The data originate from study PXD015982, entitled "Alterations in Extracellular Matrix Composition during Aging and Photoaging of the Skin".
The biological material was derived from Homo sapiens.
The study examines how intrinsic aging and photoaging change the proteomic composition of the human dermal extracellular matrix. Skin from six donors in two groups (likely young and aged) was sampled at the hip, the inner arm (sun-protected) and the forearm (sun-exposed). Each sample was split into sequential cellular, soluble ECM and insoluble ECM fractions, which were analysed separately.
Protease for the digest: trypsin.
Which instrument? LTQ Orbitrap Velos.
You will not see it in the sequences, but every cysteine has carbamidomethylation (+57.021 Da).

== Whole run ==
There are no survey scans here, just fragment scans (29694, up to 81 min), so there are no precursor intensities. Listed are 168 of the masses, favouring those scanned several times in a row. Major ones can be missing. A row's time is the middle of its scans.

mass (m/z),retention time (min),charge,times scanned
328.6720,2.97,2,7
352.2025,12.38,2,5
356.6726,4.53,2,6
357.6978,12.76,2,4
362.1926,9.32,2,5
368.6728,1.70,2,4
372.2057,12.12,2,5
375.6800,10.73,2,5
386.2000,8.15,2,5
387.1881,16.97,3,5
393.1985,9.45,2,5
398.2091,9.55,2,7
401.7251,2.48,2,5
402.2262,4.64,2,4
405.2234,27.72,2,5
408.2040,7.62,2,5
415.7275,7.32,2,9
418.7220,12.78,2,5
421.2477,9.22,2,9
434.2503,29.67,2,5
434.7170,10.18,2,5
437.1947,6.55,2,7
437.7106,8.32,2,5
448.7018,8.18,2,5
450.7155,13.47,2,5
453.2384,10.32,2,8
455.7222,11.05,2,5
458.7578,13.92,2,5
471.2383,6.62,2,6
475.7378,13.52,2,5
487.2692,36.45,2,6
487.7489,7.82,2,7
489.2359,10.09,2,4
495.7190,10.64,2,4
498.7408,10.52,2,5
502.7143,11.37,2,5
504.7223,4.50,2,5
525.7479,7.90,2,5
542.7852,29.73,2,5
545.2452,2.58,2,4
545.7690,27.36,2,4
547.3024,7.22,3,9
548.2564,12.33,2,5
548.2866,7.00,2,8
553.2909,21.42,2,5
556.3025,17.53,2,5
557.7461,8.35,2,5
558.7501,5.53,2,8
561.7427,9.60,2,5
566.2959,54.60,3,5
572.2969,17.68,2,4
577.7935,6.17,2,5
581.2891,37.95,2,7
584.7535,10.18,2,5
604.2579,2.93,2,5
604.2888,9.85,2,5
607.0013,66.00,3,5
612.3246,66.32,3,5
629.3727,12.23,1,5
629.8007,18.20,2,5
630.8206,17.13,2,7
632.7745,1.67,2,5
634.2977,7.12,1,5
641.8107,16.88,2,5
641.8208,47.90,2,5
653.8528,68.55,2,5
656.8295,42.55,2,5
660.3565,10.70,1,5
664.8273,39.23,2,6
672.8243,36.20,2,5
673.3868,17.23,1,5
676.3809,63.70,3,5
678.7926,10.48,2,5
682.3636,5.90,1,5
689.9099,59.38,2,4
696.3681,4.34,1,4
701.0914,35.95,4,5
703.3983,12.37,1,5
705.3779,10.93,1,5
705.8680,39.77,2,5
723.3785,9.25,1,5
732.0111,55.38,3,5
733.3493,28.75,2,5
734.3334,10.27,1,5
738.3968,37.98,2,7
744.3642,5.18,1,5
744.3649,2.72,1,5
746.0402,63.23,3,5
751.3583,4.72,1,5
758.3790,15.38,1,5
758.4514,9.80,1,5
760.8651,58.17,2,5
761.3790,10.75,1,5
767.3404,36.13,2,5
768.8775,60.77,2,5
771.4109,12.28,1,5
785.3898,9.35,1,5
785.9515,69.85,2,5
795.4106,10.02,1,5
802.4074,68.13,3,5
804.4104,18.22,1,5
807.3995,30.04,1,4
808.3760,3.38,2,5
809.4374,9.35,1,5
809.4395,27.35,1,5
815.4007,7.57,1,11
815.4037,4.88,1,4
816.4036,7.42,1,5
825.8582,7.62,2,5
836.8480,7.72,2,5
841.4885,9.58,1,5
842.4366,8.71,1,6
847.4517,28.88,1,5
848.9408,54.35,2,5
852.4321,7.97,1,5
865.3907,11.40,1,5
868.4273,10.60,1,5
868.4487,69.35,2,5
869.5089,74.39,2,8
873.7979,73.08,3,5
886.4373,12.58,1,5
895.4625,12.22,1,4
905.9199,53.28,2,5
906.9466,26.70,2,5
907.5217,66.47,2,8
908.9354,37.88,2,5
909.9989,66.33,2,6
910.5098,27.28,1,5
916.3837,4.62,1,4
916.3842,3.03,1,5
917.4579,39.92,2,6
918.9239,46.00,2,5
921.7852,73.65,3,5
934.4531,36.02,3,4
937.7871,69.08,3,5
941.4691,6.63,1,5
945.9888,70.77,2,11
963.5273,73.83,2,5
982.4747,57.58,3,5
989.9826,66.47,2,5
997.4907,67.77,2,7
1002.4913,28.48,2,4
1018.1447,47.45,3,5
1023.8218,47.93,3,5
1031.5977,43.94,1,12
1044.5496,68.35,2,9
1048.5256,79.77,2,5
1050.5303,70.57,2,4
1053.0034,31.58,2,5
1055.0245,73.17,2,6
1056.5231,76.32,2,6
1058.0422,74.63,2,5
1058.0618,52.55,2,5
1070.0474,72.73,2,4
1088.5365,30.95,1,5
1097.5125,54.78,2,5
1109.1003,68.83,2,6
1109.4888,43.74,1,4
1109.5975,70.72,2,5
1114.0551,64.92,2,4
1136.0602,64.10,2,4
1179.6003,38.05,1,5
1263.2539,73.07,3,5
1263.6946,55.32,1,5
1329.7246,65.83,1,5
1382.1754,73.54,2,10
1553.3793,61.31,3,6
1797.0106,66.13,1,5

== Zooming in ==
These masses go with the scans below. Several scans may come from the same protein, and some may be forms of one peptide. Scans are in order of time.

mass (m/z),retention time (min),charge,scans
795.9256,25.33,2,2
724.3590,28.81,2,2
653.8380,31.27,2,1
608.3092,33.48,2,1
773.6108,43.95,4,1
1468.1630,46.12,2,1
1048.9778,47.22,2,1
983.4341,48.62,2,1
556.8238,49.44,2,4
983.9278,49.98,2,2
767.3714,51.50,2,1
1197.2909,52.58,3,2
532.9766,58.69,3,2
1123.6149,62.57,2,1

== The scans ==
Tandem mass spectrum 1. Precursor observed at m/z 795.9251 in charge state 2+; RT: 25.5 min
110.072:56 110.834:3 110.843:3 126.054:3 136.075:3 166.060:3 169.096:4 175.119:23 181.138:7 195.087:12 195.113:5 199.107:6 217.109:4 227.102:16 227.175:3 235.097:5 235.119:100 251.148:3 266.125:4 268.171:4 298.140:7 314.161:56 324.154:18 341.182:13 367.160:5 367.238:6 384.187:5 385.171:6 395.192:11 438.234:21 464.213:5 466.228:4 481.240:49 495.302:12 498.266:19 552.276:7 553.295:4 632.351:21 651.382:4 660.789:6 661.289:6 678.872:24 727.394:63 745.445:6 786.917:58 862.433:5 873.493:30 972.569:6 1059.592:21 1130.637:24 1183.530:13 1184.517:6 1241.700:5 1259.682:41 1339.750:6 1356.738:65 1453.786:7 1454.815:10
Putative IDs:
  HPPEASVQIHQVSR[Label:13C(6)] - confident
Protein: Latent-transforming growth factor beta-binding protein 1 (LTBP1, Q14766)
Matched peaks: imm(H) at 110.072, y1 at 181.138, internal PP at 195.113, internal PE-CO at 199.107, b2-H2O at 217.109, internal PE at 227.102, b2 at 235.119, y2-NH3 at 251.148, internal HQ at 266.125, y2 at 268.171, internal PEA at 298.140, b3-H2O at 314.161, internal PPE at 324.154, y3 at 367.238, internal PEAS at 385.171, internal PPEA at 395.192, y4 at 495.302, y5 at 632.351, y12²⁺ at 678.872, y13²⁺ at 727.394, y6 at 745.445, p-H2O²⁺ at 786.917, y7 at 873.493, y8 at 972.569, y9 at 1059.592, y10 at 1130.637, y11 at 1259.682, y12 at 1356.738, y13 at 1453.786

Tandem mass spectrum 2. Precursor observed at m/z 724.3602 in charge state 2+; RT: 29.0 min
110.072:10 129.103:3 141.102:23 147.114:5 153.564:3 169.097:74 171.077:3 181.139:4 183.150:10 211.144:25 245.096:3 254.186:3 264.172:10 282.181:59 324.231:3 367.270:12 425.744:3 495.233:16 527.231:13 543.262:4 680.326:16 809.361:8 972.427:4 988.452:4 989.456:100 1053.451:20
Putative IDs:
  APLIPM[Oxidation]EHCTTR[Label:13C(6)] - leaning
  APLIP[Oxidation]MEHCTTR[Label:13C(6)] - doubtful
Localization is not certain.
Protein: SPARC (SPARC, P09486)
Matched peaks (best match): imm(H) at 110.072, a2 at 141.102, b2 at 169.097, y1 at 181.139, internal PL-CO at 183.150, internal PL at 211.144, internal PM[Oxidation] at 245.096, a3 at 254.186, b3-H2O at 264.172, b3 at 282.181, y8-CH4SO²⁺ at 495.233, y8²⁺ at 527.231, y4 at 543.262, y5 at 680.326, y6 at 809.361, y8-CH4SO at 989.456, y8 at 1053.451

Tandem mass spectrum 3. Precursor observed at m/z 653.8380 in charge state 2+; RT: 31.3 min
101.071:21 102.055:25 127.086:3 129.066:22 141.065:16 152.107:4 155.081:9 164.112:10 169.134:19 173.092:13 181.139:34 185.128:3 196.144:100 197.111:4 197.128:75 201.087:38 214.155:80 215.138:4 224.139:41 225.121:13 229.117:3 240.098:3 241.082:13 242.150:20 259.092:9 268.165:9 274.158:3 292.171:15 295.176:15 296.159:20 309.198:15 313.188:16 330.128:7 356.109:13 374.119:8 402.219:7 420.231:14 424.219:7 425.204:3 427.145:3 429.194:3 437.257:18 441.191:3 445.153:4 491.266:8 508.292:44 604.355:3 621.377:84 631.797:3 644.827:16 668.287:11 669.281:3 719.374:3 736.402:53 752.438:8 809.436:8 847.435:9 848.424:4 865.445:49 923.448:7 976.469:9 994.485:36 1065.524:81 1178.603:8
Putative IDs:
  QLAEEDLAQQR[Label:13C(6)] - confident
Protein: Plectin (PLEC, Q15149)
Matched peaks: a1 at 101.071, imm(E) at 102.055, y1-NH3 at 164.112, internal AE-CO at 173.092, y1 at 181.139, internal LA at 185.128, internal AE at 201.087, a2 at 214.155, b2-H2O at 224.139, b2-NH3 at 225.121, internal DL at 229.117, internal EE-H2O at 241.082, b2 at 242.150, internal EE at 259.092, y2-NH3 at 292.171, b3-H2O at 295.176, b3-NH3 at 296.159, y2 at 309.198, b3 at 313.188, internal AEE at 330.128, internal EED-H2O at 356.109, internal EED at 374.119, y3-NH3 at 420.231, b4-H2O at 424.219, b4-NH3 at 425.204, internal EDLA at 429.194, y3 at 437.257, internal AEED at 445.153, y4-NH3 at 491.266, y4 at 508.292, y5-NH3 at 604.355, y5 at 621.377, p-H2O²⁺ at 644.827, b6-H2O at 668.287, b6-NH3 at 669.281, y6-NH3 at 719.374, y6 at 736.402, y7-H2O at 847.435, y7-NH3 at 848.424, y7 at 865.445, y8-H2O at 976.469, y8 at 994.485, y9 at 1065.524, y10 at 1178.603

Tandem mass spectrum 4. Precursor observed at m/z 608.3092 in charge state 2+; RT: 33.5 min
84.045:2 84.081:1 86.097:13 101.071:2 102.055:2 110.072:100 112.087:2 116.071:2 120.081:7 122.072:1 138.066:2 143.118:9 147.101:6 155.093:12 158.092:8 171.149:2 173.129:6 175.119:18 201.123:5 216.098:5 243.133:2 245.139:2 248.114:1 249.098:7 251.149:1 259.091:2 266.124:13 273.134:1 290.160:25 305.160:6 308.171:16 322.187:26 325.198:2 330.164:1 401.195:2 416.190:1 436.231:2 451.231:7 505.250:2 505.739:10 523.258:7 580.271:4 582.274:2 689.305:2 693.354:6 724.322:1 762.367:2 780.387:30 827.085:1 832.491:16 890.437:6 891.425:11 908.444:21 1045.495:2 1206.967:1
Putative IDs:
  GLHQSIEEFR - confident
Protein: Plectin (PLEC, Q15149)
Matched peaks: imm(E-H2O) at 84.045, imm(L/I) at 86.097, imm(Q) at 101.071, imm(E) at 102.055, imm(H) at 110.072, imm(R-NH3) at 112.087, imm(F) at 120.081, a2 at 143.118, y1-NH3 at 158.092, internal SI-CO at 173.129, y1 at 175.119, internal SI at 201.123, internal QS at 216.098, internal IE at 243.133, internal LH at 251.149, internal EE at 259.091, internal HQ at 266.124, b3-H2O at 290.160, y2-NH3 at 305.160, b3 at 308.171, y2 at 322.187, internal SIE at 330.164, b4 at 436.231, y3 at 451.231, b5-H2O at 505.250, b5 at 523.258, y4 at 580.271, y5 at 693.354, y6-H2O at 762.367, y6 at 780.387, y7-H2O at 890.437, y7-NH3 at 891.425, y7 at 908.444, y8 at 1045.495

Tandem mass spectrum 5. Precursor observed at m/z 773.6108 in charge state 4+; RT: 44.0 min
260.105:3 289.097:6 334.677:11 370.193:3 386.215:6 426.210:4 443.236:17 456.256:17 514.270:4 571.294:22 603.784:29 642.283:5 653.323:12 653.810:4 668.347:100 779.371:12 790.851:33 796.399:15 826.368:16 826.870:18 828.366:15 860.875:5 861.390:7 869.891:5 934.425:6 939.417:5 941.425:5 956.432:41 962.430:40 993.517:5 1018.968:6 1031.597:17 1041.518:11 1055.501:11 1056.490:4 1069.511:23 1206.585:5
Putative IDs:
  RLGEPCDQLHVCDASQGLVCQPGAGPGGR - confident
Protein: CCN family member 5 (CCN5, O76076)
Matched peaks: internal VC at 260.105, internal CQ at 289.097, y8²⁺ at 334.677, y4 at 386.215, y5-NH3 at 426.210, y5 at 443.236, b4 at 456.256, y6 at 514.270, y7 at 571.294, b10²⁺ at 603.784, b11²⁺ at 653.323, y8 at 668.347, y9-NH3 at 779.371, b13²⁺ at 790.851, y9 at 796.399, b14²⁺ at 826.368, b14²⁺ 13C at 826.870, b7 at 828.366, b15-H2O²⁺ at 860.875, b15²⁺ at 869.891, y19-H2O²⁺ at 934.425, y27³⁺ at 941.425, b8 at 956.432, b17²⁺ at 962.430, b18²⁺ at 1018.968, a9 at 1041.518, y11 at 1055.501, b9 at 1069.511

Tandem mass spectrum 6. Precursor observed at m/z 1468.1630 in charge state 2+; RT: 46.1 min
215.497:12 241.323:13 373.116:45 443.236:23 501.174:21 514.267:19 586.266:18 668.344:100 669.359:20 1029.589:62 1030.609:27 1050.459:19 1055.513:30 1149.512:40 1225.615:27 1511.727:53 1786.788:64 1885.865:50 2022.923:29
Compared with scan 5, the neutral mass is about 156.10 Da lighter. The peaks in common include scan 5's y5, y6, y8 and y11.
Putative IDs:
  LGEPCDQLHVCDASQGLVCQPGAGPGGR - fairly confident
Protein: CCN family member 5 (CCN5, O76076)
Matched peaks: internal PCD at 373.116, y5 at 443.236, internal PCDQ at 501.174, y6 at 514.267, y8 at 668.344, b9 at 1050.459, y11 at 1055.513, y13 at 1225.615, y16 at 1511.727, y18 at 1786.788, y19 at 1885.865, y20 at 2022.923

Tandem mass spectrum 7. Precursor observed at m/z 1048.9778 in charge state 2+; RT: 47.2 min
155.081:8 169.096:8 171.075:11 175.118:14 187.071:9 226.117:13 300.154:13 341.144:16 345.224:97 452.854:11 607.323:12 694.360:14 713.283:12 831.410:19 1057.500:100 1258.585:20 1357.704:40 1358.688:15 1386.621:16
Putative IDs:
  DALDGPAAEAEPEHSFDGLR - fairly confident
Protein: Plectin (PLEC, Q15149)
Matched peaks: internal GP at 155.081, internal PA at 169.096, y1 at 175.118, b2 at 187.071, internal GPA at 226.117, b3 at 300.154, internal DGPA at 341.144, y3 at 345.224, y5 at 607.323, y6 at 694.360, internal PEHSFD at 713.283, y7 at 831.410, y9 at 1057.500, y12 at 1386.621

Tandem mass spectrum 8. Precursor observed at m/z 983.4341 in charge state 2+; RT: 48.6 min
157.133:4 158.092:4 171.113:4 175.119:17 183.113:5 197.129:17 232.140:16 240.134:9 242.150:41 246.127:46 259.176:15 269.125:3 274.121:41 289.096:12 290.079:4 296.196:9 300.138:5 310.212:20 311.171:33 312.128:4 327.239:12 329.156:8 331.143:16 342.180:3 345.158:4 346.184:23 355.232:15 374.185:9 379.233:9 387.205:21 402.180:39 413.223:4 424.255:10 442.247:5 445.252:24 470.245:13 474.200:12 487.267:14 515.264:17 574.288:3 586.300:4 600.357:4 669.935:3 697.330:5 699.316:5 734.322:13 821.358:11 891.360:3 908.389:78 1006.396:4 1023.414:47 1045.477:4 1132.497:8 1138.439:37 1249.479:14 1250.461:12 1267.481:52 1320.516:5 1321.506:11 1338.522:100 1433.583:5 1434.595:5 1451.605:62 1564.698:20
Putative IDs:
  GALCLLAEDDSSCEVNGR - confident
Protein: CCN family member 5 (CCN5, O76076)
Matched peaks: y1-NH3 at 158.092, y1 at 175.119, y2 at 232.140, b3 at 242.150, internal LC-CO at 246.127, internal LC at 274.121, internal CE at 290.079, y3-NH3 at 329.156, internal ALC at 345.158, y3 at 346.184, a4 at 374.185, internal LCL at 387.205, b4 at 402.180, y4 at 445.252, a5 at 487.267, b5 at 515.264, y5 at 574.288, y6 at 734.322, y7 at 821.358, y8-NH3 at 891.360, y8 at 908.389, y9-NH3 at 1006.396, y9 at 1023.414, y10 at 1138.439, y11-H2O at 1249.479, y11-NH3 at 1250.461, y11 at 1267.481, y12-H2O at 1320.516, y12-NH3 at 1321.506, y12 at 1338.522, y13-H2O at 1433.583, y13-H2O 13C at 1434.595, y13 at 1451.605, y14 at 1564.698

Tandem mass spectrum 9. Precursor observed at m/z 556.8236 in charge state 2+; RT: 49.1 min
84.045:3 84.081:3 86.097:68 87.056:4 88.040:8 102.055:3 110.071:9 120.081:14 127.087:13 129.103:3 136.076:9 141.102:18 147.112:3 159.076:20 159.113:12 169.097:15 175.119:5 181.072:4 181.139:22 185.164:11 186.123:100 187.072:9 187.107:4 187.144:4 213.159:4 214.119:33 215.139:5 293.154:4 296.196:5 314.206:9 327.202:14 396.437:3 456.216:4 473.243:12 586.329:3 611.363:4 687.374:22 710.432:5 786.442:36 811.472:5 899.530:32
Putative IDs:
  NVLVTLYER[Label:13C(6)] - confident
Protein: SPARC (SPARC, P09486)
Matched peaks: imm(E-H2O) at 84.045, imm(L/I) at 86.097, a1 at 87.056, imm(E) at 102.055, imm(Y) at 136.076, y1 at 181.139, internal VL-CO at 185.164, a2 at 186.123, internal TL-CO at 187.144, internal VL at 213.159, b2 at 214.119, internal TL at 215.139, y2-NH3 at 293.154, internal LVT-H2O at 296.196, internal LVT at 314.206, b3 at 327.202, y3-NH3 at 456.216, y3 at 473.243, y4 at 586.329, y5 at 687.374, y6 at 786.442, y7 at 899.530

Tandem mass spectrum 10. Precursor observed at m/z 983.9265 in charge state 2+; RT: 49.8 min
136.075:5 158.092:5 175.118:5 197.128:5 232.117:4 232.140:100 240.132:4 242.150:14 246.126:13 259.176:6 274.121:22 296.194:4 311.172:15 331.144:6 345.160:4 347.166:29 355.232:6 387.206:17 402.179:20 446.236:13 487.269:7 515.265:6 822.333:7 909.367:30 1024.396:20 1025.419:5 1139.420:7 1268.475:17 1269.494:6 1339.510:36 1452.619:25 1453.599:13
Against scan 8, the neutral mass is about 0.98 Da heavier. Recurring here: that scan's b3, b4, b5, y1 and y2. Moved by the same mass: that scan's y3 to 347.166, y4 to 446.236, y7 to 822.333, y8 to 909.367, y9 to 1024.396.
Putative IDs:
  GALCLLAEDDSSCEVN[Deamidated]GR - confident
Protein: CCN family member 5 (CCN5, O76076)
Matched peaks: y1-NH3 at 158.092, y1 at 175.118, y2 at 232.140, b3 at 242.150, internal LC-CO at 246.126, internal LC at 274.121, internal ALC at 345.160, y3 at 347.166, internal LCL at 387.206, b4 at 402.179, y4 at 446.236, a5 at 487.269, b5 at 515.265, y7 at 822.333, y8 at 909.367, y9 at 1024.396, y10 at 1139.420, y11 at 1268.475, y12 at 1339.510

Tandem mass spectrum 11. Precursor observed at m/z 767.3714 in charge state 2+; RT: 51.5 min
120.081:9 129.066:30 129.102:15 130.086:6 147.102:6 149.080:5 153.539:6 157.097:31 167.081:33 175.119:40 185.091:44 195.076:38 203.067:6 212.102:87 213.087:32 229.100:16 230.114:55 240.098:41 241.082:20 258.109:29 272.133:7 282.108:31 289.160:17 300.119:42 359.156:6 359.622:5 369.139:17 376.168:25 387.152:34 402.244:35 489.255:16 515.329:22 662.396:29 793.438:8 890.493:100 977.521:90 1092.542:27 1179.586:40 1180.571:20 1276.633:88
Putative IDs:
  QEPSDSPMFIINR - confident
Protein: Desmoglein-1 (DSG1, Q02413)
Matched peaks: imm(F) at 120.081, internal PS-CO at 157.097, internal PS-H2O at 167.081, y1 at 175.119, internal PS at 185.091, internal SD at 203.067, internal PM at 229.100, a2 at 230.114, b2-H2O at 240.098, b2-NH3 at 241.082, b2 at 258.109, y2-NH3 at 272.133, internal PSD-H2O at 282.108, y2 at 289.160, internal PSD at 300.119, internal PMF at 376.168, internal PSDS at 387.152, y3 at 402.244, internal PMFI at 489.255, y4 at 515.329, y5 at 662.396, y6 at 793.438, y7 at 890.493, y8 at 977.521, y9 at 1092.542, y10 at 1179.586, y11 at 1276.633

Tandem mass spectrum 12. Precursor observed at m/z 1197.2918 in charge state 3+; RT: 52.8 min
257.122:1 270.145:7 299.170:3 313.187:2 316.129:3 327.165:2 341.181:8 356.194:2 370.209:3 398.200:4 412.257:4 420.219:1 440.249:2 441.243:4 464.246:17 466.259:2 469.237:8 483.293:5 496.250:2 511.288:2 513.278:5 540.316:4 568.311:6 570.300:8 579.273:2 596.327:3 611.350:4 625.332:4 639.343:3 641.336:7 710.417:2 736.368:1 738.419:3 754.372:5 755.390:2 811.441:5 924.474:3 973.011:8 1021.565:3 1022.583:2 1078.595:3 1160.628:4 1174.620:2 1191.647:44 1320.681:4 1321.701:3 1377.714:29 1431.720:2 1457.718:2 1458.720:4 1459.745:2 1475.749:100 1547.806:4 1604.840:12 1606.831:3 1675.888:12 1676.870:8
Putative IDs: unidentified

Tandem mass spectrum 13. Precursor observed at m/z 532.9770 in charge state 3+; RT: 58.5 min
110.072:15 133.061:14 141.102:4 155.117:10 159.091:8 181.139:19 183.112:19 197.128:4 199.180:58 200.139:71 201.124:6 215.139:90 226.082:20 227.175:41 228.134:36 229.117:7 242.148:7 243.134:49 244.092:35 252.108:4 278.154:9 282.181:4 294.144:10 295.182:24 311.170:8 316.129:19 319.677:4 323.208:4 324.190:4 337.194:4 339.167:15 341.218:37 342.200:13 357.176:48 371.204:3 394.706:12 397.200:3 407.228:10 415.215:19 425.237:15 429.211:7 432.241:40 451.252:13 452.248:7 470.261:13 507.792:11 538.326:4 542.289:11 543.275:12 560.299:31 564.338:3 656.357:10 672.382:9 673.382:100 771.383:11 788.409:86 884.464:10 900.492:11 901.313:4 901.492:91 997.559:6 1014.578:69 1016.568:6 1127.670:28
Putative IDs:
  LENLLLLDLQHNR[Label:13C(6)] - confident
Protein: Prolargin (PRELP, P51888)
Matched peaks: imm(H) at 110.072, y1 at 181.139, internal LL-CO at 199.180, internal NL-CO at 200.139, internal LD-CO at 201.124, a2 at 215.139, internal EN-H2O at 226.082, internal LL at 227.175, internal NL at 228.134, internal LD at 229.117, internal LQ at 242.148, b2 at 243.134, internal EN at 244.092, internal HN at 252.108, y2-NH3 at 278.154, y2 at 295.182, y5²⁺ at 337.194, b3-H2O at 339.167, internal NLL at 341.218, internal LLD at 342.200, b3 at 357.176, y6²⁺ at 394.706, y3-NH3 at 415.215, y3 at 432.241, y7²⁺ at 451.252, b4-H2O at 452.248, b4 at 470.261, y8²⁺ at 507.792, y4-H2O at 542.289, y4-NH3 at 543.275, y4 at 560.299, y9²⁺ at 564.338, y5-NH3 at 656.357, y5 at 673.382, y6-NH3 at 771.383, y6 at 788.409, y7-NH3 at 884.464, y7 at 901.492, y8-NH3 at 997.559, y8 at 1014.578, y9 at 1127.670

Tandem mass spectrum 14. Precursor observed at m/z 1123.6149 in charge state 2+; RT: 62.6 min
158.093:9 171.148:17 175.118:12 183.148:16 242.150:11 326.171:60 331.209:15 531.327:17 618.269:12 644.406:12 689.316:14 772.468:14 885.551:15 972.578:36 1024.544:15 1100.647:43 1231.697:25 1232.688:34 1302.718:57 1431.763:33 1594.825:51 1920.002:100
Putative IDs:
  VVKPLDYEAMQSLQLSIGVR - confident
Protein: Desmoglein-1 (DSG1, Q02413)
Matched peaks: y1-NH3 at 158.093, a2 at 171.148, y1 at 175.118, internal LQ at 242.150, internal PLD at 326.171, y3 at 331.209, y5 at 531.327, y6 at 644.406, internal PLDYEA at 689.316, y7 at 772.468, y8 at 885.551, y9 at 972.578, y18²⁺ at 1024.544, y10 at 1100.647, y11 at 1231.697, y12 at 1302.718, y13 at 1431.763, y14 at 1594.825, y17 at 1920.002

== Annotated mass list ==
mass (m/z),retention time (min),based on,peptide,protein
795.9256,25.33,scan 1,HPPEASVQIHQVSR[Label:13C(6)],LTBP1
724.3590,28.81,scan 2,APLIPM[Oxidation]EHCTTR[Label:13C(6)] (site uncertain),SPARC
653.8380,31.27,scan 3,QLAEEDLAQQR[Label:13C(6)],PLEC
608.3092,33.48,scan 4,GLHQSIEEFR,PLEC
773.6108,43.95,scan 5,RLGEPCDQLHVCDASQGLVCQPGAGPGGR,CCN5
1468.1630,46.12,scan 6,LGEPCDQLHVCDASQGLVCQPGAGPGGR,CCN5
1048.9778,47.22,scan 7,DALDGPAAEAEPEHSFDGLR,PLEC
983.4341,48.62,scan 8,GALCLLAEDDSSCEVNGR,CCN5
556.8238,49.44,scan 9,NVLVTLYER[Label:13C(6)],SPARC
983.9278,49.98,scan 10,GALCLLAEDDSSCEVN[Deamidated]GR,CCN5
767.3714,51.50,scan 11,QEPSDSPMFIINR,DSG1
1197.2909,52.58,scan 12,not assigned,-
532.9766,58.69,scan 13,LENLLLLDLQHNR[Label:13C(6)],PRELP
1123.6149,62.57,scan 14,VVKPLDYEAMQSLQLSIGVR,DSG1

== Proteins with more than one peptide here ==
- Scans 2 and 9: 2 peptides of SPARC (SPARC, P09486). These scans cover residues 173-181 and 257-268 of its 303 residues.
- Scans 3, 4 and 7: 3 peptides of Plectin (PLEC, Q15149). These scans cover residues 697-706, 2432-2442 and 2768-2787 of its 4684 residues.
- Scans 5, 6, 8 and 10: 3 peptides of CCN family member 5 (CCN5, O76076). These scans cover residues 59-105 of its 250 residues.
- Scans 11 and 14: 2 peptides of Desmoglein-1 (DSG1, Q02413). These scans cover residues 201-213 and 333-352 of its 1049 residues.